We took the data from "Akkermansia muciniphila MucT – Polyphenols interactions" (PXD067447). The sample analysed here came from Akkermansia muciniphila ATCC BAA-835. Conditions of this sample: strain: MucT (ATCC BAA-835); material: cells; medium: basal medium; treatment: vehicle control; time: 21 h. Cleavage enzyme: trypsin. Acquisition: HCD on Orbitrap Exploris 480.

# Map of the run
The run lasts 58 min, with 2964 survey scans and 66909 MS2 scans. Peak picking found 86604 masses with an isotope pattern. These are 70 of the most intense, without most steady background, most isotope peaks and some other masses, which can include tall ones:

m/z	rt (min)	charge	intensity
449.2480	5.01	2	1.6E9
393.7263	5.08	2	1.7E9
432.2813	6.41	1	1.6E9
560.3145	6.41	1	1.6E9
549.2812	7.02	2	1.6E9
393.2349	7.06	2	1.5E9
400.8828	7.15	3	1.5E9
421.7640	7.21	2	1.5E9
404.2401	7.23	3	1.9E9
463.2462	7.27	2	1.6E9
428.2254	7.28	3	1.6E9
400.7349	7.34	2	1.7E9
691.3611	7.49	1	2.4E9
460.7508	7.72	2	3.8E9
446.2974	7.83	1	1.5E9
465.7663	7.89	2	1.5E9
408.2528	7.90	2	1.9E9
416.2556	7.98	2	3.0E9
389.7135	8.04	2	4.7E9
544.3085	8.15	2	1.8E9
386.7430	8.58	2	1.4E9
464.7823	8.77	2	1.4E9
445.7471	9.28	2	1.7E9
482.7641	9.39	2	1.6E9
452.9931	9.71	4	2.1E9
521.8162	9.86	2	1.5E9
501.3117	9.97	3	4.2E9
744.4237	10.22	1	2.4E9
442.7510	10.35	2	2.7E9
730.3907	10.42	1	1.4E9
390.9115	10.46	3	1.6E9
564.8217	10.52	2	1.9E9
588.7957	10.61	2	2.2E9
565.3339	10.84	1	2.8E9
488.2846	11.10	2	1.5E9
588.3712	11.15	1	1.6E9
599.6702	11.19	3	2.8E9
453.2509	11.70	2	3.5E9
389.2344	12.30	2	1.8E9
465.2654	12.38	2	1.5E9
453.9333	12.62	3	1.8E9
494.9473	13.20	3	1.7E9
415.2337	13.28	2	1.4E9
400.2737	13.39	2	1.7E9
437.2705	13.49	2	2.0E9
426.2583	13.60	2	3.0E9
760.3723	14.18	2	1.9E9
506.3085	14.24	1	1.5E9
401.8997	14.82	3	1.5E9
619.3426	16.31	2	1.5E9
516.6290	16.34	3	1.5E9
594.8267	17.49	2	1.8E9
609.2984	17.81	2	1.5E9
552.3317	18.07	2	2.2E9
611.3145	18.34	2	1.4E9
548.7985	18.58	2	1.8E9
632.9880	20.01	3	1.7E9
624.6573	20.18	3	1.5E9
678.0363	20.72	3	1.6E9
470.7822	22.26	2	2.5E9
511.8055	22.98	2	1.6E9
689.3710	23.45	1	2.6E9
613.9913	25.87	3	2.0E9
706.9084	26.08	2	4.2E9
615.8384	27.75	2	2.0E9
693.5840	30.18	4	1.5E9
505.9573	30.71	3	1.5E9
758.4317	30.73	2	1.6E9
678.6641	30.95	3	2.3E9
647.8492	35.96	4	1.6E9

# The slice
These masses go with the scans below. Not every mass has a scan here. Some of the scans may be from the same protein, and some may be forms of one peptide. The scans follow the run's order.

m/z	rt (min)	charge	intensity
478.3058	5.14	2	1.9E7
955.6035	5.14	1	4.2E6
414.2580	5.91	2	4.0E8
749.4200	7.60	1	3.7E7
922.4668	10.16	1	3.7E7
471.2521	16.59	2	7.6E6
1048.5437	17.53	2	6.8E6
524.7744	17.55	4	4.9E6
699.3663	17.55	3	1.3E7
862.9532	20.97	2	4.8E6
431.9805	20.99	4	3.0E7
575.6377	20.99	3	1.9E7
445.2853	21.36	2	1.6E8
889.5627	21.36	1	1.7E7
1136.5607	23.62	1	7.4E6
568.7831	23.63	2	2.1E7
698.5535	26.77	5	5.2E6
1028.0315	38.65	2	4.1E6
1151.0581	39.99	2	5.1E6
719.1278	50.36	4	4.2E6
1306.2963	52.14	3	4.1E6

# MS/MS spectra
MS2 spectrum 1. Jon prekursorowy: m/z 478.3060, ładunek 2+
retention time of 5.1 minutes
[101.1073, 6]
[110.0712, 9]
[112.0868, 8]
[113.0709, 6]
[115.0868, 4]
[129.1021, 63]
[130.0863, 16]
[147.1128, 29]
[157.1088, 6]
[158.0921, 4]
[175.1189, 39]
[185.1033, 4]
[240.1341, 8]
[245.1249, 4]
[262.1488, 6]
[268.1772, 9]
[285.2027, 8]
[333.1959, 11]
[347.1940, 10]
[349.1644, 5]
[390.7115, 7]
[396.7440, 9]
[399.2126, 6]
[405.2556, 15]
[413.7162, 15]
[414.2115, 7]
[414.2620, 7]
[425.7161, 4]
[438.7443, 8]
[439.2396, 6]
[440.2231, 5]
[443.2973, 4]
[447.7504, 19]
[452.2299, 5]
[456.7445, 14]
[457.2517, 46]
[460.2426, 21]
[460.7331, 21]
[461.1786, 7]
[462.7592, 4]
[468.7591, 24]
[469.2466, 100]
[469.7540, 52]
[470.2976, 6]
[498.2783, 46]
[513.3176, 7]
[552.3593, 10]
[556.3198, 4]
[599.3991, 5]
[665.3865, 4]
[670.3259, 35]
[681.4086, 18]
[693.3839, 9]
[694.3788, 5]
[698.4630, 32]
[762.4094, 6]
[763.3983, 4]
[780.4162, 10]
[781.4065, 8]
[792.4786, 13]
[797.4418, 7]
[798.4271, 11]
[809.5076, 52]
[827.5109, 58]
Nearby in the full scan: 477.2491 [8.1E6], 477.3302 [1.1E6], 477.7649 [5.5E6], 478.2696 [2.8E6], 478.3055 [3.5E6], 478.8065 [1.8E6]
Plausible peptides:
* KEVRPAKK | 0.99
Peak annotations:
[101.1073, 6] = a1
[110.0712, 9] = ?
[112.0868, 8] = R-17 immonium
[113.0709, 6] = ?
[115.0868, 4] = ?
[129.1021, 63] = y1-18
[130.0863, 16] = y1-17
[147.1128, 29] = y1
[157.1088, 6] = ?
[158.0921, 4] = ?
[175.1189, 39] = ?
[185.1033, 4] = ?
[240.1341, 8] = b2-18
[245.1249, 4] = ?
[262.1488, 6] = ?
[268.1772, 9] = ?
[285.2027, 8] = ?
[333.1959, 11] = ?
[347.1940, 10] = ?
[349.1644, 5] = ?
[390.7115, 7] = ?
[396.7440, 9] = b7-17^2+
[399.2126, 6] = ?
[405.2556, 15] = b7^2+
[413.7162, 15] = ?
[414.2115, 7] = ?
[414.2620, 7] = y7^2+
[425.7161, 4] = ?
[438.7443, 8] = ?
[439.2396, 6] = ?
[440.2231, 5] = ?
[443.2973, 4] = y4
[447.7504, 19] = ?
[452.2299, 5] = ?
[456.7445, 14] = ?
[457.2517, 46] = ?
[460.2426, 21] = ?
[460.7331, 21] = ?
[461.1786, 7] = ?
[462.7592, 4] = ?
[468.7591, 24] = ?
[469.2466, 100] = ?
[469.7540, 52] = ?
[470.2976, 6] = ?
[498.2783, 46] = ?
[513.3176, 7] = b4
[552.3593, 10] = ?
[556.3198, 4] = ?
[599.3991, 5] = y5
[665.3865, 4] = ?
[670.3259, 35] = ?
[681.4086, 18] = b6
[693.3839, 9] = ?
[694.3788, 5] = ?
[698.4630, 32] = y6
[762.4094, 6] = ?
[763.3983, 4] = ?
[780.4162, 10] = ?
[781.4065, 8] = ?
[792.4786, 13] = b7-17
[797.4418, 7] = ?
[798.4271, 11] = ?
[809.5076, 52] = b7
[827.5109, 58] = y7

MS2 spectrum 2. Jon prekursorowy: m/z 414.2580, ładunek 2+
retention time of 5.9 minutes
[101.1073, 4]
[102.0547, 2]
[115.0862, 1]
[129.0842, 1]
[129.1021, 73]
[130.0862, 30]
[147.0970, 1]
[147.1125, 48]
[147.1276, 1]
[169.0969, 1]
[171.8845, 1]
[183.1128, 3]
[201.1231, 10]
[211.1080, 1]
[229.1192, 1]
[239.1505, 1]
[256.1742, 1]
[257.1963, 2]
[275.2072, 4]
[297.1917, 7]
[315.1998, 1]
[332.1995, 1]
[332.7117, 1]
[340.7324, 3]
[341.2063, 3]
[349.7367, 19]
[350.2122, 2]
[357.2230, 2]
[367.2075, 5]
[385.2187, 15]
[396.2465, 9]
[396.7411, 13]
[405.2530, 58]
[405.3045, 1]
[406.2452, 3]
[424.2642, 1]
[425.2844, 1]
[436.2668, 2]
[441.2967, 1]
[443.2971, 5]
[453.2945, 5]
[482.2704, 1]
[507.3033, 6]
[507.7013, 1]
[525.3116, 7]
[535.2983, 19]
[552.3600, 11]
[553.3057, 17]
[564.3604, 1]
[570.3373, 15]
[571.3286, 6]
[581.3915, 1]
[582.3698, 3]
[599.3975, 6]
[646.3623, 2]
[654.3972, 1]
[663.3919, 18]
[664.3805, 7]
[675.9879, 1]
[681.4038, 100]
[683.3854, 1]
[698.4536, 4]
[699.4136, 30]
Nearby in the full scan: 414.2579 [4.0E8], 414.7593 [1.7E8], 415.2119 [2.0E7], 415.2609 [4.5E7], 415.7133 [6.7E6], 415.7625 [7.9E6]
Against scan 1, this peptide measures about 128.10 Da lighter. Shared peaks include that scan's y1, y4 and y5. Moved by the same mass, divided by the ion's charge: scan 1's b4 to 385.2187 (b3 here), b6 to 553.3057 (b5 here), b7 to 681.4038 (b6 here), b7^2+ to 341.2063 (b6^2+ here).
Plausible peptides:
* EVRPAKK | 0.99
Peak annotations:
[101.1073, 4] = K immonium
[102.0547, 2] = a1
[115.0862, 1] = ?
[129.0842, 1] = ?
[129.1021, 73] = y1-18
[130.0862, 30] = y1-17
[147.0970, 1] = ?
[147.1125, 48] = y1
[147.1276, 1] = ?
[169.0969, 1] = PA internal
[171.8845, 1] = ?
[183.1128, 3] = ?
[201.1231, 10] = a2
[211.1080, 1] = b2-18
[229.1192, 1] = b2
[239.1505, 1] = ?
[256.1742, 1] = VR internal
[257.1963, 2] = y2-18
[275.2072, 4] = y2
[297.1917, 7] = PAK internal
[315.1998, 1] = ?
[332.1995, 1] = b6-18^2+
[332.7117, 1] = ?
[340.7324, 3] = ?
[341.2063, 3] = b6^2+
[349.7367, 19] = y6^2+
[350.2122, 2] = ?
[357.2230, 2] = a3
[367.2075, 5] = b3-18
[385.2187, 15] = b3
[396.2465, 9] = ?
[396.7411, 13] = ?
[405.2530, 58] = parent-18^2+
[405.3045, 1] = ?
[406.2452, 3] = ?
[424.2642, 1] = VRPA internal
[425.2844, 1] = y4-18
[436.2668, 2] = ?
[441.2967, 1] = ?
[443.2971, 5] = y4
[453.2945, 5] = RPAK internal
[482.2704, 1] = b4
[507.3033, 6] = ?
[507.7013, 1] = ?
[525.3116, 7] = a5
[535.2983, 19] = b5-18
[552.3600, 11] = ?
[553.3057, 17] = b5
[564.3604, 1] = ?
[570.3373, 15] = ?
[571.3286, 6] = ?
[581.3915, 1] = ?
[582.3698, 3] = y5-17
[599.3975, 6] = y5
[646.3623, 2] = ?
[654.3972, 1] = ?
[663.3919, 18] = b6-18
[664.3805, 7] = b6-17
[675.9879, 1] = ?
[681.4038, 100] = b6
[683.3854, 1] = ?
[698.4536, 4] = ?
[699.4136, 30] = ?

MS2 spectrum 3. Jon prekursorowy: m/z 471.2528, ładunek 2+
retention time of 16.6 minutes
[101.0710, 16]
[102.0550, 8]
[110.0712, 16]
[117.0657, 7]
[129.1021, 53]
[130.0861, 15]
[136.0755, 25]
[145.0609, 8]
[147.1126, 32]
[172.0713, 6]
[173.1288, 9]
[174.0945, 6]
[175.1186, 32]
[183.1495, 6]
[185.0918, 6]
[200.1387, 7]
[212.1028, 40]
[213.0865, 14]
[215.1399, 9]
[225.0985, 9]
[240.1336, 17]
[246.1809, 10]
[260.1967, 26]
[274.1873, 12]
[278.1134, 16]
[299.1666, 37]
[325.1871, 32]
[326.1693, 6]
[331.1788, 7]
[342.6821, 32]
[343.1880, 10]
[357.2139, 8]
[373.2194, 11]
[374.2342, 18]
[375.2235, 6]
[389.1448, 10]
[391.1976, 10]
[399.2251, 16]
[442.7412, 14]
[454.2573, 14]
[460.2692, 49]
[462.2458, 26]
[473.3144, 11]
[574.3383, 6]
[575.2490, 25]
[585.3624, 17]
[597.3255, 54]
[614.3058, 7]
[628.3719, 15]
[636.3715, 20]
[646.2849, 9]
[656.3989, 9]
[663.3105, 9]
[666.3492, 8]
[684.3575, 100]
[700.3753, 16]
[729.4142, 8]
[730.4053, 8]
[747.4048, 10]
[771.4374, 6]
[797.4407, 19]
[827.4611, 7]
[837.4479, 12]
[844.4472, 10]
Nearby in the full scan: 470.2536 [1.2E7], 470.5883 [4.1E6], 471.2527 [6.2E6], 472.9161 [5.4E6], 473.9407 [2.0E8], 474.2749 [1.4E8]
Plausible peptides:
* GSLSHWVR | 0.99
Peak annotations:
[101.0710, 16] = ?
[102.0550, 8] = ?
[110.0712, 16] = H immonium
[117.0657, 7] = a2
[129.1021, 53] = ?
[130.0861, 15] = ?
[136.0755, 25] = ?
[145.0609, 8] = b2
[147.1126, 32] = ?
[172.0713, 6] = ?
[173.1288, 9] = ?
[174.0945, 6] = ?
[175.1186, 32] = y1
[183.1495, 6] = ?
[185.0918, 6] = ?
[200.1387, 7] = ?
[212.1028, 40] = ?
[213.0865, 14] = ?
[215.1399, 9] = ?
[225.0985, 9] = SH internal
[240.1336, 17] = b3-18
[246.1809, 10] = ?
[260.1967, 26] = ?
[274.1873, 12] = y2
[278.1134, 16] = ?
[299.1666, 37] = y4^2+
[325.1871, 32] = ?
[326.1693, 6] = ?
[331.1788, 7] = ?
[342.6821, 32] = y5^2+
[343.1880, 10] = ?
[357.2139, 8] = ?
[373.2194, 11] = ?
[374.2342, 18] = ?
[375.2235, 6] = ?
[389.1448, 10] = ?
[391.1976, 10] = ?
[399.2251, 16] = y6^2+
[442.7412, 14] = y7^2+
[454.2573, 14] = ?
[460.2692, 49] = y3
[462.2458, 26] = parent-18^2+
[473.3144, 11] = ?
[574.3383, 6] = ?
[575.2490, 25] = ?
[585.3624, 17] = ?
[597.3255, 54] = y4
[614.3058, 7] = ?
[628.3719, 15] = ?
[636.3715, 20] = ?
[646.2849, 9] = ?
[656.3989, 9] = ?
[663.3105, 9] = ?
[666.3492, 8] = y5-18
[684.3575, 100] = y5
[700.3753, 16] = ?
[729.4142, 8] = ?
[730.4053, 8] = ?
[747.4048, 10] = ?
[771.4374, 6] = ?
[797.4407, 19] = y6
[827.4611, 7] = ?
[837.4479, 12] = ?
[844.4472, 10] = ?

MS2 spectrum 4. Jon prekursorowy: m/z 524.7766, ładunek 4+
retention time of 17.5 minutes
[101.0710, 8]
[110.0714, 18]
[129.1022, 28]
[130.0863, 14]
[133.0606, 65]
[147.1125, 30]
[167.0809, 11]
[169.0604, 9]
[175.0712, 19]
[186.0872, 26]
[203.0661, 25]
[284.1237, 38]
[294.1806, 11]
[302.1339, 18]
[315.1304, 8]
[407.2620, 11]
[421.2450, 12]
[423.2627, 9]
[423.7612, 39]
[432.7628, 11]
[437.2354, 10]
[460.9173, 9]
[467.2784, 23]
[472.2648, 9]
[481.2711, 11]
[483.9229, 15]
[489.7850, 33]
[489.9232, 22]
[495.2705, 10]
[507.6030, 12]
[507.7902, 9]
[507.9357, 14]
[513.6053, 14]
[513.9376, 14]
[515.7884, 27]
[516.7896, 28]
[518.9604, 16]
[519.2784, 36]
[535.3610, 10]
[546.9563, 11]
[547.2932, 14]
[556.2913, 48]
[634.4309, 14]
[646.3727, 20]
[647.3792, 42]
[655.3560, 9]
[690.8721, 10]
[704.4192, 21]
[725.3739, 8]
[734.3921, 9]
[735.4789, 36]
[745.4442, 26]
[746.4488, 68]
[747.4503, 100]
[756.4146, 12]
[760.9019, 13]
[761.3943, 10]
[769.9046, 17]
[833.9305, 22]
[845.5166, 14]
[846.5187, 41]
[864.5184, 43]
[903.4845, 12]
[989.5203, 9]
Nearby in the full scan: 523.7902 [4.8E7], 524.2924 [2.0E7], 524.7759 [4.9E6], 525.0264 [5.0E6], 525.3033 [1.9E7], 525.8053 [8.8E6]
Plausible peptides:
* RLSPLHHIMSHASAQPSLN | 0.90
Peak annotations:
[101.0710, 8] = Q immonium
[110.0714, 18] = H immonium
[129.1022, 28] = ?
[130.0863, 14] = ?
[133.0606, 65] = y1
[147.1125, 30] = ?
[167.0809, 11] = ?
[169.0604, 9] = ?
[175.0712, 19] = ?
[186.0872, 26] = ?
[203.0661, 25] = ?
[284.1237, 38] = ?
[294.1806, 11] = ?
[302.1339, 18] = ?
[315.1304, 8] = ?
[407.2620, 11] = ?
[421.2450, 12] = b7^2+
[423.2627, 9] = ?
[423.7612, 39] = ?
[432.7628, 11] = ?
[437.2354, 10] = b11^3+
[460.9173, 9] = b12^3+
[467.2784, 23] = ?
[472.2648, 9] = ?
[481.2711, 11] = ?
[483.9229, 15] = ?
[489.7850, 33] = ?
[489.9232, 22] = b13^3+
[495.2705, 10] = ?
[507.6030, 12] = ?
[507.7902, 9] = ?
[507.9357, 14] = ?
[513.6053, 14] = b14^3+
[513.9376, 14] = b14^3+ 13C
[515.7884, 27] = ?
[516.7896, 28] = ?
[518.9604, 16] = ?
[519.2784, 36] = ?
[535.3610, 10] = ?
[546.9563, 11] = ?
[547.2932, 14] = ?
[556.2913, 48] = b15^3+
[634.4309, 14] = ?
[646.3727, 20] = ?
[647.3792, 42] = ?
[655.3560, 9] = b11^2+
[690.8721, 10] = b12^2+
[704.4192, 21] = b6
[725.3739, 8] = b13-18^2+
[734.3921, 9] = b13^2+
[735.4789, 36] = ?
[745.4442, 26] = ?
[746.4488, 68] = ?
[747.4503, 100] = ?
[756.4146, 12] = ?
[760.9019, 13] = b14-18^2+
[761.3943, 10] = b14-17^2+
[769.9046, 17] = b14^2+
[833.9305, 22] = b15^2+
[845.5166, 14] = ?
[846.5187, 41] = ?
[864.5184, 43] = ?
[903.4845, 12] = ?
[989.5203, 9] = ?
Probable co-eluting peptide: ANETVKLFK (2+, m/z 525.31): 147.1125 is y1 | 186.0872 is b2 | 294.1806 is y2 | 315.1304 is b3 | 535.3610 is y4 | 634.4309 is y5 | 735.4789 is y6 | 864.5184 is y7

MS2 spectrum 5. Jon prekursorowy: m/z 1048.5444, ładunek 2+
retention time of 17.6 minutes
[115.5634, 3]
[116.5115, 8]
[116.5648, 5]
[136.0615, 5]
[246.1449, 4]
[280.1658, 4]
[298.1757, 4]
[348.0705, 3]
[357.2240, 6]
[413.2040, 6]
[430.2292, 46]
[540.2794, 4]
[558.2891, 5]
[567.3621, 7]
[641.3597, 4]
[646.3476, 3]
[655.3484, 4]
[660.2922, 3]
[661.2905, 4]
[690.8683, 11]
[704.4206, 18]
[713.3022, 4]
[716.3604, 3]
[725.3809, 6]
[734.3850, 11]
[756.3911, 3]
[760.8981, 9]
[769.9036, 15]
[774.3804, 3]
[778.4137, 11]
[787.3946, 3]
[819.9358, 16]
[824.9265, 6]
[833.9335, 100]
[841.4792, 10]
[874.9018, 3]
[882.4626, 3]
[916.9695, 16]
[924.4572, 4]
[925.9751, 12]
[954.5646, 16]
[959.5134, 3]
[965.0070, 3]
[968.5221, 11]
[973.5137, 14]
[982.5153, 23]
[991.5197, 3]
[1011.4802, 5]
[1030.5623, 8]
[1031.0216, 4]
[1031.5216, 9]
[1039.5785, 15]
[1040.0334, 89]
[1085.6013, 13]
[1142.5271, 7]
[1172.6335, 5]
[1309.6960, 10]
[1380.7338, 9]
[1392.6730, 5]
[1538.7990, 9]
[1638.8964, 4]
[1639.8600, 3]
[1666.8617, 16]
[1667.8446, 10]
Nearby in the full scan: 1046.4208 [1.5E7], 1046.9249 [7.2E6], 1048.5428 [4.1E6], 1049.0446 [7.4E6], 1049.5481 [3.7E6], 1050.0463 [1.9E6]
Same neutral mass as scan 4, in a different charge state and at about the same time. The peaks in common include scan 4's b6, b11^2+, b12^2+, b13^2+, b14^2+ and b15^2+.
Plausible peptides:
* RLSPLHHIMSHASAQPSLN | 0.99
Peak annotations:
[115.5634, 3] = ?
[116.5115, 8] = ?
[116.5648, 5] = ?
[136.0615, 5] = ?
[246.1449, 4] = y2
[280.1658, 4] = LSP-18 internal
[298.1757, 4] = LSP internal
[348.0705, 3] = ?
[357.2240, 6] = b3
[413.2040, 6] = y4-17
[430.2292, 46] = y4
[540.2794, 4] = y5-18
[558.2891, 5] = y5
[567.3621, 7] = b5
[641.3597, 4] = ?
[646.3476, 3] = b11-18^2+
[655.3484, 4] = b11^2+
[660.2922, 3] = ?
[661.2905, 4] = ?
[690.8683, 11] = b12^2+
[704.4206, 18] = b6
[713.3022, 4] = ?
[716.3604, 3] = y7
[725.3809, 6] = b13-18^2+
[734.3850, 11] = b13^2+
[756.3911, 3] = ?
[760.8981, 9] = b14-18^2+
[769.9036, 15] = b14^2+
[774.3804, 3] = ?
[778.4137, 11] = ?
[787.3946, 3] = y8
[819.9358, 16] = ?
[824.9265, 6] = b15-18^2+
[833.9335, 100] = b15^2+
[841.4792, 10] = b7
[874.9018, 3] = ?
[882.4626, 3] = b16^2+
[916.9695, 16] = b17-18^2+
[924.4572, 4] = y9
[925.9751, 12] = b17^2+
[954.5646, 16] = b8
[959.5134, 3] = ?
[965.0070, 3] = ?
[968.5221, 11] = ?
[973.5137, 14] = b18-18^2+
[982.5153, 23] = b18^2+
[991.5197, 3] = ?
[1011.4802, 5] = y10
[1030.5623, 8] = ?
[1031.0216, 4] = ?
[1031.5216, 9] = ?
[1039.5785, 15] = ?
[1040.0334, 89] = parent-17^2+
[1085.6013, 13] = b9
[1142.5271, 7] = y11
[1172.6335, 5] = b10
[1309.6960, 10] = b11
[1380.7338, 9] = b12
[1392.6730, 5] = y13
[1538.7990, 9] = b14
[1638.8964, 4] = ?
[1639.8600, 3] = ?
[1666.8617, 16] = b15
[1667.8446, 10] = ?

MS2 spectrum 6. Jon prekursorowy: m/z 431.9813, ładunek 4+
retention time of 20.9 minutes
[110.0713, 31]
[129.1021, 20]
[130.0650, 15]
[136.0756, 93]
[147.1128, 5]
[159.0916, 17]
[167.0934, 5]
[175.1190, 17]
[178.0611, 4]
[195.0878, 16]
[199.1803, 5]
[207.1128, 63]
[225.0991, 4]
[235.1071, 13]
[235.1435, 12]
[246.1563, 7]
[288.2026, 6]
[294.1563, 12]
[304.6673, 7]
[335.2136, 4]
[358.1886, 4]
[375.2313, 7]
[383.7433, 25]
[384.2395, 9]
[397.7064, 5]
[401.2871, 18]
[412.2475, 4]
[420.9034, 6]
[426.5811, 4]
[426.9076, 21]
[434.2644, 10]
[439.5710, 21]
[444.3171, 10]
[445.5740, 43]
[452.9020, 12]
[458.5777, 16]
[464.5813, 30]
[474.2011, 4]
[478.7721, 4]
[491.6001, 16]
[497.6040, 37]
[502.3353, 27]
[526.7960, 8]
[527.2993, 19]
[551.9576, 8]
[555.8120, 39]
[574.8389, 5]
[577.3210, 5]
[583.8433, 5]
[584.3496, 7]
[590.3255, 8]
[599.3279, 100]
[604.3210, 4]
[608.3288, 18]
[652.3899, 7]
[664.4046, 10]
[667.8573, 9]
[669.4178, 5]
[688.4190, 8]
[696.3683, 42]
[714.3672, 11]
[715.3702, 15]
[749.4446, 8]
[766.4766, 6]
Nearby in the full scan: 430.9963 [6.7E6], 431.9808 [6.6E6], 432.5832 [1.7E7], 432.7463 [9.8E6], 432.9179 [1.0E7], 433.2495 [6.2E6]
Plausible peptides:
* AYVGHSGWTPPQLRR | 0.99
Peak annotations:
[110.0713, 31] = H immonium
[129.1021, 20] = ?
[130.0650, 15] = ?
[136.0756, 93] = Y immonium
[147.1128, 5] = ?
[159.0916, 17] = W immonium
[167.0934, 5] = GH-28 internal
[175.1190, 17] = y1
[178.0611, 4] = ?
[195.0878, 16] = GH internal
[199.1803, 5] = ?
[207.1128, 63] = a2
[225.0991, 4] = HS internal
[235.1071, 13] = b2
[235.1435, 12] = ?
[246.1563, 7] = ?
[288.2026, 6] = ?
[294.1563, 12] = VGH internal
[304.6673, 7] = ?
[335.2136, 4] = y5^2+
[358.1886, 4] = ?
[375.2313, 7] = ?
[383.7433, 25] = ?
[384.2395, 9] = ?
[397.7064, 5] = ?
[401.2871, 18] = ?
[412.2475, 4] = ?
[420.9034, 6] = ?
[426.5811, 4] = ?
[426.9076, 21] = ?
[434.2644, 10] = y7^2+
[439.5710, 21] = ?
[444.3171, 10] = ?
[445.5740, 43] = y11^3+
[452.9020, 12] = ?
[458.5777, 16] = ?
[464.5813, 30] = y12^3+
[474.2011, 4] = ?
[478.7721, 4] = ?
[491.6001, 16] = ?
[497.6040, 37] = y13^3+
[502.3353, 27] = ?
[526.7960, 8] = ?
[527.2993, 19] = y8^2+
[551.9576, 8] = y14^3+
[555.8120, 39] = y9^2+
[574.8389, 5] = ?
[577.3210, 5] = ?
[583.8433, 5] = ?
[584.3496, 7] = ?
[590.3255, 8] = y10-18^2+
[599.3279, 100] = y10^2+
[604.3210, 4] = ?
[608.3288, 18] = ?
[652.3899, 7] = y5-17
[664.4046, 10] = ?
[667.8573, 9] = y11^2+
[669.4178, 5] = y5
[688.4190, 8] = ?
[696.3683, 42] = y12^2+
[714.3672, 11] = ?
[715.3702, 15] = ?
[749.4446, 8] = y6-17
[766.4766, 6] = ?
Probable co-eluting peptide: HRVTNWTLLR (3+, m/z 432.58): 288.2026 is y2 | 401.2871 is y3 | 502.3353 is y4 | 608.3288 is b5 | 688.4190 is y5

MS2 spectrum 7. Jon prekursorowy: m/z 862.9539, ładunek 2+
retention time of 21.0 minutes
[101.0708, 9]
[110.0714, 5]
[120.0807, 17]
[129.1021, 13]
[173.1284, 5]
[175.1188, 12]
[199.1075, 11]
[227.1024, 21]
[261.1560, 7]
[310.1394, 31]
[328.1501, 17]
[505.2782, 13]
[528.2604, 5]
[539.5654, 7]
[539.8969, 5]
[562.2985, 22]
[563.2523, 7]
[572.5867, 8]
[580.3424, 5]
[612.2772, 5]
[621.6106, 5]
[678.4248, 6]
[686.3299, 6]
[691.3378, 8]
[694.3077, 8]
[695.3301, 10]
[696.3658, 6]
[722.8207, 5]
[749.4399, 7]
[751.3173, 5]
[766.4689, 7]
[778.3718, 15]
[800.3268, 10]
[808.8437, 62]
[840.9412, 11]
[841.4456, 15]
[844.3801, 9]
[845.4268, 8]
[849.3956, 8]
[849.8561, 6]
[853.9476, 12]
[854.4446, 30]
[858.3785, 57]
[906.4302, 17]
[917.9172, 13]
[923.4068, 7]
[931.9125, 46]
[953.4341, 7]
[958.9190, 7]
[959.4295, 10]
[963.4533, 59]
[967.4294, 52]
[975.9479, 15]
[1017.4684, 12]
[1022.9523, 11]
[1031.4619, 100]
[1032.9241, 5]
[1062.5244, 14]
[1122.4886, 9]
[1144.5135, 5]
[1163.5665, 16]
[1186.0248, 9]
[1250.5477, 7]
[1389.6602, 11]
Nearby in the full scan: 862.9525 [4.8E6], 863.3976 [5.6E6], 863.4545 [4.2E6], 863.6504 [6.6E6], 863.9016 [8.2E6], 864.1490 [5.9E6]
Plausible peptides:
* AYVGHSGWTPPQLRR | 0.90
Peak annotations:
[101.0708, 9] = Q immonium
[110.0714, 5] = H immonium
[120.0807, 17] = ?
[129.1021, 13] = ?
[173.1284, 5] = ?
[175.1188, 12] = y1
[199.1075, 11] = ?
[227.1024, 21] = ?
[261.1560, 7] = ?
[310.1394, 31] = ?
[328.1501, 17] = ?
[505.2782, 13] = ?
[528.2604, 5] = b5
[539.5654, 7] = ?
[539.8969, 5] = ?
[562.2985, 22] = ?
[563.2523, 7] = ?
[572.5867, 8] = ?
[580.3424, 5] = ?
[612.2772, 5] = ?
[621.6106, 5] = ?
[678.4248, 6] = ?
[686.3299, 6] = ?
[691.3378, 8] = ?
[694.3077, 8] = ?
[695.3301, 10] = ?
[696.3658, 6] = y12^2+
[722.8207, 5] = ?
[749.4399, 7] = y6-17
[751.3173, 5] = ?
[766.4689, 7] = y6
[778.3718, 15] = ?
[800.3268, 10] = ?
[808.8437, 62] = ?
[840.9412, 11] = ?
[841.4456, 15] = ?
[844.3801, 9] = ?
[845.4268, 8] = ?
[849.3956, 8] = ?
[849.8561, 6] = ?
[853.9476, 12] = parent-18^2+
[854.4446, 30] = parent-17^2+
[858.3785, 57] = b8
[906.4302, 17] = ?
[917.9172, 13] = ?
[923.4068, 7] = ?
[931.9125, 46] = ?
[953.4341, 7] = ?
[958.9190, 7] = ?
[959.4295, 10] = b9
[963.4533, 59] = ?
[967.4294, 52] = ?
[975.9479, 15] = ?
[1017.4684, 12] = ?
[1022.9523, 11] = ?
[1031.4619, 100] = ?
[1032.9241, 5] = ?
[1062.5244, 14] = ?
[1122.4886, 9] = ?
[1144.5135, 5] = ?
[1163.5665, 16] = ?
[1186.0248, 9] = ?
[1250.5477, 7] = ?
[1389.6602, 11] = ?
Probable co-eluting peptide: NAEQQERHEQHGGDVFAQPETVGGASEGPFNK (4+, m/z 863.40): 261.1560 is y2 | 505.2782 is y4 | 562.2985 is y5 | 691.3378 is y6 | 778.3718 is y7 | 906.4302 is y9 | 963.4533 is y10 | 1062.5244 is y11 | 1122.4886 is b9 | 1163.5665 is y12 | 1250.5477 is b10 | 1389.6602 is y14

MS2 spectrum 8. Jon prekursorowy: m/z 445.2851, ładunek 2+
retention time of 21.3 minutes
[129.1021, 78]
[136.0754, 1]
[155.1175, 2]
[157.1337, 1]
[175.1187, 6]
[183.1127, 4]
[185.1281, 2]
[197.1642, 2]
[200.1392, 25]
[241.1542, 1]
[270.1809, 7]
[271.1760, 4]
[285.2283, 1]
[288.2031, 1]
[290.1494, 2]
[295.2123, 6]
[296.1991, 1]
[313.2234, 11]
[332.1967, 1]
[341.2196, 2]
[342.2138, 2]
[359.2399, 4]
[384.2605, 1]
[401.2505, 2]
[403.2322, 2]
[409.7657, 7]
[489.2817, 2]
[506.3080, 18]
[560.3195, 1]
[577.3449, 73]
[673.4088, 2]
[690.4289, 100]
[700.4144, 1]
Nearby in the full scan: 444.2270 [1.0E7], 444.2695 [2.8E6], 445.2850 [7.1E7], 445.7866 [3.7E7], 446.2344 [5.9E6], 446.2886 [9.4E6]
Plausible peptides:
* AKIAFALR | 0.99
Peak annotations:
[129.1021, 78] = ?
[136.0754, 1] = ?
[155.1175, 2] = ?
[157.1337, 1] = IA-28 internal
[175.1187, 6] = y1
[183.1127, 4] = b2-17
[185.1281, 2] = IA internal
[197.1642, 2] = ?
[200.1392, 25] = b2
[241.1542, 1] = ?
[270.1809, 7] = ?
[271.1760, 4] = y2-17
[285.2283, 1] = a3
[288.2031, 1] = y2
[290.1494, 2] = AFA internal
[295.2123, 6] = b3-18
[296.1991, 1] = b3-17
[313.2234, 11] = b3
[332.1967, 1] = IAF internal
[341.2196, 2] = ?
[342.2138, 2] = y3-17
[359.2399, 4] = y3
[384.2605, 1] = b4
[401.2505, 2] = y7-17^2+
[403.2322, 2] = IAFA internal
[409.7657, 7] = y7^2+
[489.2817, 2] = y4-17
[506.3080, 18] = y4
[560.3195, 1] = y5-17
[577.3449, 73] = y5
[673.4088, 2] = y6-17
[690.4289, 100] = y6
[700.4144, 1] = ?

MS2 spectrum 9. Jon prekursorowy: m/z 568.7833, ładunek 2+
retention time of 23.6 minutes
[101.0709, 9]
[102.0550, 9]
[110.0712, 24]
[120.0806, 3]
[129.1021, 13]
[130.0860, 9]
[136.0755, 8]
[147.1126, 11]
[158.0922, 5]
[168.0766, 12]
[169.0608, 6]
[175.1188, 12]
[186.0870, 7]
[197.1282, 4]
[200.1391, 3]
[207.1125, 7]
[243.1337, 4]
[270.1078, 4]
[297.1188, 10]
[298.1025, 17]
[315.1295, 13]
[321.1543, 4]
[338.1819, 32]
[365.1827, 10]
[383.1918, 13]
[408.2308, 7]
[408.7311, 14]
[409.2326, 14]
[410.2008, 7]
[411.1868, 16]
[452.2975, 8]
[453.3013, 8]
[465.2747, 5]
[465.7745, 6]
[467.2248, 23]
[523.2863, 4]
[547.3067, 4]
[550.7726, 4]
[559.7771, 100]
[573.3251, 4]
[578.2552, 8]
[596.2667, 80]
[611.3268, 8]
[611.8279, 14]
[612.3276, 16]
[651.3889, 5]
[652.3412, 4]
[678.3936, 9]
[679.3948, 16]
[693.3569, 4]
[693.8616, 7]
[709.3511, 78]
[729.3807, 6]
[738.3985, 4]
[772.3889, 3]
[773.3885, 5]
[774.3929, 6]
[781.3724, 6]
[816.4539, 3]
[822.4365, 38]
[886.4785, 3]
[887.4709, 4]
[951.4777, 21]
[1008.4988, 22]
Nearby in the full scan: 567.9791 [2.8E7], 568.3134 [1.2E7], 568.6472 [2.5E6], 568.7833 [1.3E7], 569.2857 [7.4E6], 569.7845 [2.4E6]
Plausible peptides:
* QGELLEEYR | 0.99
Peak annotations:
[101.0709, 9] = a1
[102.0550, 9] = E immonium
[110.0712, 24] = ?
[120.0806, 3] = ?
[129.1021, 13] = ?
[130.0860, 9] = ?
[136.0755, 8] = Y immonium
[147.1126, 11] = ?
[158.0922, 5] = a2
[168.0766, 12] = b2-18
[169.0608, 6] = b2-17
[175.1188, 12] = y1
[186.0870, 7] = b2
[197.1282, 4] = ?
[200.1391, 3] = ?
[207.1125, 7] = ?
[243.1337, 4] = EL internal
[270.1078, 4] = ?
[297.1188, 10] = b3-18
[298.1025, 17] = b3-17
[315.1295, 13] = b3
[321.1543, 4] = y2-17
[338.1819, 32] = y2
[365.1827, 10] = ?
[383.1918, 13] = ?
[408.2308, 7] = ?
[408.7311, 14] = ?
[409.2326, 14] = ?
[410.2008, 7] = b4-18
[411.1868, 16] = b4-17
[452.2975, 8] = ?
[453.3013, 8] = ?
[465.2747, 5] = ?
[465.7745, 6] = ?
[467.2248, 23] = y3
[523.2863, 4] = b5-18
[547.3067, 4] = ?
[550.7726, 4] = ?
[559.7771, 100] = parent-18^2+
[573.3251, 4] = ?
[578.2552, 8] = y4-18
[596.2667, 80] = y4
[611.3268, 8] = ?
[611.8279, 14] = ?
[612.3276, 16] = ?
[651.3889, 5] = ?
[652.3412, 4] = ?
[678.3936, 9] = ?
[679.3948, 16] = ?
[693.3569, 4] = ?
[693.8616, 7] = ?
[709.3511, 78] = y5
[729.3807, 6] = ?
[738.3985, 4] = ?
[772.3889, 3] = ?
[773.3885, 5] = ?
[774.3929, 6] = ?
[781.3724, 6] = b7-18
[816.4539, 3] = ?
[822.4365, 38] = y6
[886.4785, 3] = ?
[887.4709, 4] = ?
[951.4777, 21] = y7
[1008.4988, 22] = y8

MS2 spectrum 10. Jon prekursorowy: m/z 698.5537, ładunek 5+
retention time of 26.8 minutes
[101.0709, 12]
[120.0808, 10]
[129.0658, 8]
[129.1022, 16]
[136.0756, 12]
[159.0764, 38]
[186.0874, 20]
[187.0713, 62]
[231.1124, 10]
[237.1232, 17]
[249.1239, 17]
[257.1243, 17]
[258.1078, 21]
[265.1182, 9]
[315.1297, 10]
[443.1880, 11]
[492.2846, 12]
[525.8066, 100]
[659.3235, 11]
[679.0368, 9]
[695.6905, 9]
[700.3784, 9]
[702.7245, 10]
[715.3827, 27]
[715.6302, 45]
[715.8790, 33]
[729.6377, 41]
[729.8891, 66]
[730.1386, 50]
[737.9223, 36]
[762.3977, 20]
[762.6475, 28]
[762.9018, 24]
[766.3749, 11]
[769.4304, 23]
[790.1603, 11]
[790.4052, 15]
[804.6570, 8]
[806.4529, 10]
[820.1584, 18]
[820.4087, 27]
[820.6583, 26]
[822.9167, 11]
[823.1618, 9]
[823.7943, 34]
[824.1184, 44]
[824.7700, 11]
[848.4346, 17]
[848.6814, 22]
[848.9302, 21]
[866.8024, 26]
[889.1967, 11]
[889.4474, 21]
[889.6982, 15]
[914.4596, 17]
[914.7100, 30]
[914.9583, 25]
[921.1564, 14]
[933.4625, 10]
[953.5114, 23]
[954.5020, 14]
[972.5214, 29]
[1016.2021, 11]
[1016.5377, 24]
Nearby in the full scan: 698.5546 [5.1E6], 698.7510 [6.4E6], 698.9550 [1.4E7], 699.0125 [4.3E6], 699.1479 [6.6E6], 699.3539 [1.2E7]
Plausible peptides:
* DAAGQMGPYEYSLAHTGKHPLVDPSRPVEPLR | 0.90
Peak annotations:
[101.0709, 12] = Q immonium
[120.0808, 10] = ?
[129.0658, 8] = ?
[129.1022, 16] = ?
[136.0756, 12] = Y immonium
[159.0764, 38] = a2
[186.0874, 20] = ?
[187.0713, 62] = b2
[231.1124, 10] = ?
[237.1232, 17] = ?
[249.1239, 17] = ?
[257.1243, 17] = AGQ internal
[258.1078, 21] = b3
[265.1182, 9] = ?
[315.1297, 10] = b4
[443.1880, 11] = b5
[492.2846, 12] = y13^3+
[525.8066, 100] = y9^2+
[659.3235, 11] = ?
[679.0368, 9] = y18^3+
[695.6905, 9] = ?
[700.3784, 9] = ?
[702.7245, 10] = y19^3+
[715.3827, 27] = ?
[715.6302, 45] = ?
[715.8790, 33] = ?
[729.6377, 41] = ?
[729.8891, 66] = ?
[730.1386, 50] = ?
[737.9223, 36] = y13^2+
[762.3977, 20] = ?
[762.6475, 28] = ?
[762.9018, 24] = ?
[766.3749, 11] = ?
[769.4304, 23] = y21^3+
[790.1603, 11] = ?
[790.4052, 15] = ?
[804.6570, 8] = ?
[806.4529, 10] = y14^2+
[820.1584, 18] = ?
[820.4087, 27] = ?
[820.6583, 26] = ?
[822.9167, 11] = ?
[823.1618, 9] = ?
[823.7943, 34] = y22^3+
[824.1184, 44] = ?
[824.7700, 11] = ?
[848.4346, 17] = ?
[848.6814, 22] = ?
[848.9302, 21] = ?
[866.8024, 26] = y23^3+
[889.1967, 11] = ?
[889.4474, 21] = ?
[889.6982, 15] = ?
[914.4596, 17] = ?
[914.7100, 30] = ?
[914.9583, 25] = ?
[921.1564, 14] = y24^3+
[933.4625, 10] = ?
[953.5114, 23] = y25^3+
[954.5020, 14] = ?
[972.5214, 29] = y26^3+
[1016.2021, 11] = y27^3+
[1016.5377, 24] = y27^3+ 13C

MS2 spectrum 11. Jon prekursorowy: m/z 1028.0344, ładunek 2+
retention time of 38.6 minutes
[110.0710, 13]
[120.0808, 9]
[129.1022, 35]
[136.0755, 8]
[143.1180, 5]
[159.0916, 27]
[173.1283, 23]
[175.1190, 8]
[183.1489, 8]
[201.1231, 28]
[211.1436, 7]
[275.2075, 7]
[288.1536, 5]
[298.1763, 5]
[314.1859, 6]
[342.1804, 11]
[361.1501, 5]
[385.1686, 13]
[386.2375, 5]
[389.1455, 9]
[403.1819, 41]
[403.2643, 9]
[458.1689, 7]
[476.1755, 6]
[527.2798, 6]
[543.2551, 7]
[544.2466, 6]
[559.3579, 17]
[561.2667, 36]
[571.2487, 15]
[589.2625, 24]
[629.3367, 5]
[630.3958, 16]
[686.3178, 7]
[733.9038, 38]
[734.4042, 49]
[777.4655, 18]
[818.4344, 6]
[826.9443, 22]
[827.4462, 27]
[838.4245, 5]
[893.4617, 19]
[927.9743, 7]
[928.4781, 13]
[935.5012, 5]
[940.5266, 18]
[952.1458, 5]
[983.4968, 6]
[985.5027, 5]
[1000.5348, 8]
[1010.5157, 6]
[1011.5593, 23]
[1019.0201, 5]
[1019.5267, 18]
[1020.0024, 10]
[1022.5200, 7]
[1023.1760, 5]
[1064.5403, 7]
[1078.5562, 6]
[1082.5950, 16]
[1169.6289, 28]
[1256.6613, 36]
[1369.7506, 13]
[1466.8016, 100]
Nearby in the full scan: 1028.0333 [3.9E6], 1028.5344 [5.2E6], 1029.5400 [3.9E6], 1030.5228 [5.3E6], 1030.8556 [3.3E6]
Plausible peptides:
* SLSDWPLSSAAYFAGVQKK | 0.99
Peak annotations:
[110.0710, 13] = ?
[120.0808, 9] = F immonium
[129.1022, 35] = y1-18
[136.0755, 8] = Y immonium
[143.1180, 5] = ?
[159.0916, 27] = W immonium
[173.1283, 23] = a2
[175.1190, 8] = ?
[183.1489, 8] = PL-28 internal
[201.1231, 28] = b2
[211.1436, 7] = PL internal
[275.2075, 7] = y2
[288.1536, 5] = b3
[298.1763, 5] = PLS internal
[314.1859, 6] = ?
[342.1804, 11] = ?
[361.1501, 5] = ?
[385.1686, 13] = b4-18
[386.2375, 5] = y3-17
[389.1455, 9] = SDW internal
[403.1819, 41] = b4
[403.2643, 9] = y3
[458.1689, 7] = ?
[476.1755, 6] = ?
[527.2798, 6] = PLSSAA internal
[543.2551, 7] = ?
[544.2466, 6] = ?
[559.3579, 17] = y5
[561.2667, 36] = a5
[571.2487, 15] = b5-18
[589.2625, 24] = b5
[629.3367, 5] = ?
[630.3958, 16] = y6
[686.3178, 7] = b6
[733.9038, 38] = y14^2+
[734.4042, 49] = y14^2+ 13C
[777.4655, 18] = y7
[818.4344, 6] = y15-17^2+
[826.9443, 22] = y15^2+
[827.4462, 27] = y15^2+ 13C
[838.4245, 5] = ?
[893.4617, 19] = ?
[927.9743, 7] = y17^2+
[928.4781, 13] = y17^2+ 13C
[935.5012, 5] = ?
[940.5266, 18] = y8
[952.1458, 5] = ?
[983.4968, 6] = ?
[985.5027, 5] = ?
[1000.5348, 8] = ?
[1010.5157, 6] = ?
[1011.5593, 23] = y9
[1019.0201, 5] = parent-18^2+
[1019.5267, 18] = parent-17^2+
[1020.0024, 10] = ?
[1022.5200, 7] = ?
[1023.1760, 5] = ?
[1064.5403, 7] = ?
[1078.5562, 6] = ?
[1082.5950, 16] = y10
[1169.6289, 28] = y11
[1256.6613, 36] = y12
[1369.7506, 13] = y13
[1466.8016, 100] = y14

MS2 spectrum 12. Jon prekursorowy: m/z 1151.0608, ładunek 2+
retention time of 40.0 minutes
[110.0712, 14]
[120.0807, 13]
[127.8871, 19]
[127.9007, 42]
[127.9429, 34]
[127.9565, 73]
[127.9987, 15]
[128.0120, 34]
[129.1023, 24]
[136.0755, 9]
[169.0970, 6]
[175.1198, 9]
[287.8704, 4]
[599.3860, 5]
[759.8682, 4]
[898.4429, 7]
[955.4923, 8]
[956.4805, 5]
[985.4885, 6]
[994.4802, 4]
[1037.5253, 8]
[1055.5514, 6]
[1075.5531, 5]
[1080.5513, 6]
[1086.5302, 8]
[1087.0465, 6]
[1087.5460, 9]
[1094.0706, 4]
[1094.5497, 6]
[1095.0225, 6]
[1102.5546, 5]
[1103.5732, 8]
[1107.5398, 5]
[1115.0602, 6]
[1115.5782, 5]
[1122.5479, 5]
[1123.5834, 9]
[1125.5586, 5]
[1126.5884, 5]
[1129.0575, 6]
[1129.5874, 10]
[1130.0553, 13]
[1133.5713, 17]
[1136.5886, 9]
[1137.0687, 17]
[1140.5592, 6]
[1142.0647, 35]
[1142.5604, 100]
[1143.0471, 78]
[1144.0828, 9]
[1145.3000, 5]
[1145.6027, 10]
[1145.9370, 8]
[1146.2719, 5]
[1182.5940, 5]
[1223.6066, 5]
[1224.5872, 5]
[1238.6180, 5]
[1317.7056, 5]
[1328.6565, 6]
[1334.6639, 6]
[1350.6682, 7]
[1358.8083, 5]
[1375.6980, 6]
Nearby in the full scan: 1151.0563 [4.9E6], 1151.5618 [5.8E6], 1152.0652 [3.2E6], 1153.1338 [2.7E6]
Plausible peptides: no peptide assigned

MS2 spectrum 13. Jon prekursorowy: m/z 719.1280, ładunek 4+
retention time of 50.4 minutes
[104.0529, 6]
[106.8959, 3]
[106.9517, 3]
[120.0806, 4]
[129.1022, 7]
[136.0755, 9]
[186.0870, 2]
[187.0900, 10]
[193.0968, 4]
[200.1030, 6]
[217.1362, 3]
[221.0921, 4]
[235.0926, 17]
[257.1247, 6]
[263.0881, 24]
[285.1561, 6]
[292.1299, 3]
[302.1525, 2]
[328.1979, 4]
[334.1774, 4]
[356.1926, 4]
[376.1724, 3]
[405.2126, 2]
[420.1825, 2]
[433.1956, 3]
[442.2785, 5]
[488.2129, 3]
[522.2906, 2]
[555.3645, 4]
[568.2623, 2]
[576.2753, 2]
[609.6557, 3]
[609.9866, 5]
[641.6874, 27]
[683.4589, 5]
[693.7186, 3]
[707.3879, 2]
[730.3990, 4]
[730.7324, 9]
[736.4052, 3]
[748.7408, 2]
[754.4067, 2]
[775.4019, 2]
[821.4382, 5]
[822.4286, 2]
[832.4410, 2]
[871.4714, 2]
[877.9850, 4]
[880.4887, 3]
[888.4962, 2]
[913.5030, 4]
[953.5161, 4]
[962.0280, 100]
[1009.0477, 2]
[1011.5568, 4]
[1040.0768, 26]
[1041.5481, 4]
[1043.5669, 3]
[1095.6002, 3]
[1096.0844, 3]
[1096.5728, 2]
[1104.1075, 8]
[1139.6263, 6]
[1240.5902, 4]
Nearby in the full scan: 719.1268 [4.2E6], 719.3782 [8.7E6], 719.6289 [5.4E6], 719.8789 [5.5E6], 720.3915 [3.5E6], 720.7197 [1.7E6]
Plausible peptides:
* MMIGYAQGVPAIVERVDAACDKLGLPR | 0.50
* MMIGYAQGVPAIVERVDAACDKLGIPR | 0.50
Peak annotations (top candidate):
[104.0529, 6] = M immonium
[106.8959, 3] = ?
[106.9517, 3] = ?
[120.0806, 4] = ?
[129.1022, 7] = ?
[136.0755, 9] = Y immonium
[186.0870, 2] = QG internal
[187.0900, 10] = ?
[193.0968, 4] = GY-28 internal
[200.1030, 6] = AQ internal
[217.1362, 3] = ?
[221.0921, 4] = GY internal
[235.0926, 17] = a2
[257.1247, 6] = AQG internal
[263.0881, 24] = b2
[285.1561, 6] = QGV internal
[292.1299, 3] = GYA internal
[302.1525, 2] = MIG internal
[328.1979, 4] = ?
[334.1774, 4] = IGY internal
[356.1926, 4] = AQGV internal
[376.1724, 3] = b3
[405.2126, 2] = IGYA internal
[420.1825, 2] = ?
[433.1956, 3] = b4
[442.2785, 5] = y4
[488.2129, 3] = ?
[522.2906, 2] = y10^2+
[555.3645, 4] = y5
[568.2623, 2] = ?
[576.2753, 2] = ?
[609.6557, 3] = ?
[609.9866, 5] = ?
[641.6874, 27] = y18^3+
[683.4589, 5] = y6
[693.7186, 3] = y20^3+
[707.3879, 2] = y13^2+
[730.3990, 4] = ?
[730.7324, 9] = ?
[736.4052, 3] = y21^3+
[748.7408, 2] = ?
[754.4067, 2] = ?
[775.4019, 2] = ?
[821.4382, 5] = y15^2+
[822.4286, 2] = ?
[832.4410, 2] = ?
[871.4714, 2] = ?
[877.9850, 4] = y16^2+
[880.4887, 3] = ?
[888.4962, 2] = ?
[913.5030, 4] = y17^2+
[953.5161, 4] = y18-17^2+
[962.0280, 100] = y18^2+
[1009.0477, 2] = ?
[1011.5568, 4] = y19^2+
[1040.0768, 26] = y20^2+
[1041.5481, 4] = ?
[1043.5669, 3] = y10
[1095.6002, 3] = y21-17^2+
[1096.0844, 3] = ?
[1096.5728, 2] = ?
[1104.1075, 8] = y21^2+
[1139.6263, 6] = y22^2+
[1240.5902, 4] = ?

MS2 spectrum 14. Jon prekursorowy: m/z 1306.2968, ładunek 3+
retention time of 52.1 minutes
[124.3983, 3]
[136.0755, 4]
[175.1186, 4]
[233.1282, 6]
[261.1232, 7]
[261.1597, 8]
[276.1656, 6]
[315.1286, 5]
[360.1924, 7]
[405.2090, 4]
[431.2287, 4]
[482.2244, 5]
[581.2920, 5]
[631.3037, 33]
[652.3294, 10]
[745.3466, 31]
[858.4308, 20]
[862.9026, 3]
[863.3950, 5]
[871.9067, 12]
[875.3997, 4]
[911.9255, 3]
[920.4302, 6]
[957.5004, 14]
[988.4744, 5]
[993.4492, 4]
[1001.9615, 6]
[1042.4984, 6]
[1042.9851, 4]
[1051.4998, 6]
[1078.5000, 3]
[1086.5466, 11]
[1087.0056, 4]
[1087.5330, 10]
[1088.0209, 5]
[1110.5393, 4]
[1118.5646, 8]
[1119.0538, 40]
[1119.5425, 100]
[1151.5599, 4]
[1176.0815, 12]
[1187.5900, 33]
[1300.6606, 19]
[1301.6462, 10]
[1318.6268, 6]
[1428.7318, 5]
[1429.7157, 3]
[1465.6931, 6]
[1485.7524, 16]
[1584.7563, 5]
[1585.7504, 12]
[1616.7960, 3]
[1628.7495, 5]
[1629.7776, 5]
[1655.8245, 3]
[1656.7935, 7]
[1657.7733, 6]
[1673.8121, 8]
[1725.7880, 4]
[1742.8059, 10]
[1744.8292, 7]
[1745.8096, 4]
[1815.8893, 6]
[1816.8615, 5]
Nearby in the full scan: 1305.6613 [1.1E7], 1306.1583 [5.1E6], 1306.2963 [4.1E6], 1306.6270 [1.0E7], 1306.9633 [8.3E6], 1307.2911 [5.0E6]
Plausible peptides:
* QGELLEEYREAFYNPYVAAGMGQITEVINPEETR | 0.99
Peak annotations:
[124.3983, 3] = ?
[136.0755, 4] = Y immonium
[175.1186, 4] = y1
[233.1282, 6] = PY-28 internal
[261.1232, 7] = PY internal
[261.1597, 8] = ?
[276.1656, 6] = y2
[315.1286, 5] = b3
[360.1924, 7] = PYV internal
[405.2090, 4] = y3
[431.2287, 4] = PYVA internal
[482.2244, 5] = ?
[581.2920, 5] = ?
[631.3037, 33] = y5
[652.3294, 10] = b6-18
[745.3466, 31] = y6
[858.4308, 20] = y7
[862.9026, 3] = b14-18^2+
[863.3950, 5] = b14-17^2+
[871.9067, 12] = b14^2+
[875.3997, 4] = ?
[911.9255, 3] = b15-17^2+
[920.4302, 6] = b15^2+
[957.5004, 14] = y8
[988.4744, 5] = ?
[993.4492, 4] = b16-17^2+
[1001.9615, 6] = b16^2+
[1042.4984, 6] = b17-18^2+
[1042.9851, 4] = b17-17^2+
[1051.4998, 6] = b17^2+
[1078.5000, 3] = b18-17^2+
[1086.5466, 11] = y9
[1087.0056, 4] = b18^2+
[1087.5330, 10] = ?
[1088.0209, 5] = ?
[1110.5393, 4] = ?
[1118.5646, 8] = ?
[1119.0538, 40] = ?
[1119.5425, 100] = ?
[1151.5599, 4] = ?
[1176.0815, 12] = ?
[1187.5900, 33] = y10
[1300.6606, 19] = y11
[1301.6462, 10] = ?
[1318.6268, 6] = b11
[1428.7318, 5] = y12
[1429.7157, 3] = ?
[1465.6931, 6] = b12
[1485.7524, 16] = y13
[1584.7563, 5] = ?
[1585.7504, 12] = ?
[1616.7960, 3] = y14
[1628.7495, 5] = b13
[1629.7776, 5] = ?
[1655.8245, 3] = ?
[1656.7935, 7] = y15-17
[1657.7733, 6] = ?
[1673.8121, 8] = y15
[1725.7880, 4] = b14-17
[1742.8059, 10] = b14
[1744.8292, 7] = ?
[1745.8096, 4] = ?
[1815.8893, 6] = y17
[1816.8615, 5] = ?

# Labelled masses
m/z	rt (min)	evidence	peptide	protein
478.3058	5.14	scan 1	KEVRPAKK	Carboxyl transferase (B2UM96)
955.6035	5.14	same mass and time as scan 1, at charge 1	KEVRPAKK	Carboxyl transferase (B2UM96)
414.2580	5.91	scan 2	EVRPAKK	Carboxyl transferase (B2UM96)
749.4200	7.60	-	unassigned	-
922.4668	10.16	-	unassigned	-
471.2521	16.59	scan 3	GSLSHWVR	Nickel-dependent hydrogenase large subunit (B2UPR0)
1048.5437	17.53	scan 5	RLSPLHHIMSHASAQPSLN	YqgE/AlgH family protein (B2UMM6)
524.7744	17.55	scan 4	RLSPLHHIMSHASAQPSLN	YqgE/AlgH family protein (B2UMM6)
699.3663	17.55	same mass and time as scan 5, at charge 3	RLSPLHHIMSHASAQPSLN	YqgE/AlgH family protein (B2UMM6)
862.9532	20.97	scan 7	AYVGHSGWTPPQLRR	YqgE/AlgH family protein (B2UMM6)
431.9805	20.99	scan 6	AYVGHSGWTPPQLRR	YqgE/AlgH family protein (B2UMM6)
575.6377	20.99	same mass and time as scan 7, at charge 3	AYVGHSGWTPPQLRR	YqgE/AlgH family protein (B2UMM6)
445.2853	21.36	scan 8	AKIAFALR	Carboxyl transferase (B2UM96)
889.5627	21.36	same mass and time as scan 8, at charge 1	AKIAFALR	Carboxyl transferase (B2UM96)
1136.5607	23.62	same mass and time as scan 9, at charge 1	QGELLEEYR	Carboxyl transferase (B2UM96)
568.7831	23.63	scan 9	QGELLEEYR	Carboxyl transferase (B2UM96)
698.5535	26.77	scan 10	DAAGQMGPYEYSLAHTGKHPLVDPSRPVEPLR	Nickel-dependent hydrogenase large subunit (B2UPR0)
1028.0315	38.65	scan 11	SLSDWPLSSAAYFAGVQKK	Nickel-dependent hydrogenase large subunit (B2UPR0)
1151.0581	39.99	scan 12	unassigned	-
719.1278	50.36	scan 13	MMIGYAQGVPAIVERVDAACDKLGLPR (I or L uncertain)	Nickel-dependent hydrogenase large subunit (B2UPR0)
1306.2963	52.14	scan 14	QGELLEEYREAFYNPYVAAGMGQITEVINPEETR	Carboxyl transferase (B2UM96)

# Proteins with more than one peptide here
- Scans 1, 2, 8, 9 and 14: 5 peptides of Carboxyl transferase (Amuc_0201, B2UM96). These scans cover residues 461-502 and 508-515 of its 521 residues.
- Scans 3, 10, 11 and 13: 4 peptides of Nickel-dependent hydrogenase large subunit (Amuc_2129, B2UPR0). These scans cover residues 146-164, 399-425, 495-502 and 525-556 of its 585 residues.
- Scans 4, 5, 6 and 7: 2 peptides of YqgE/AlgH family protein (Amuc_1764, B2UMM6). These scans cover residues 123-137 and 169-187 of its 187 residues.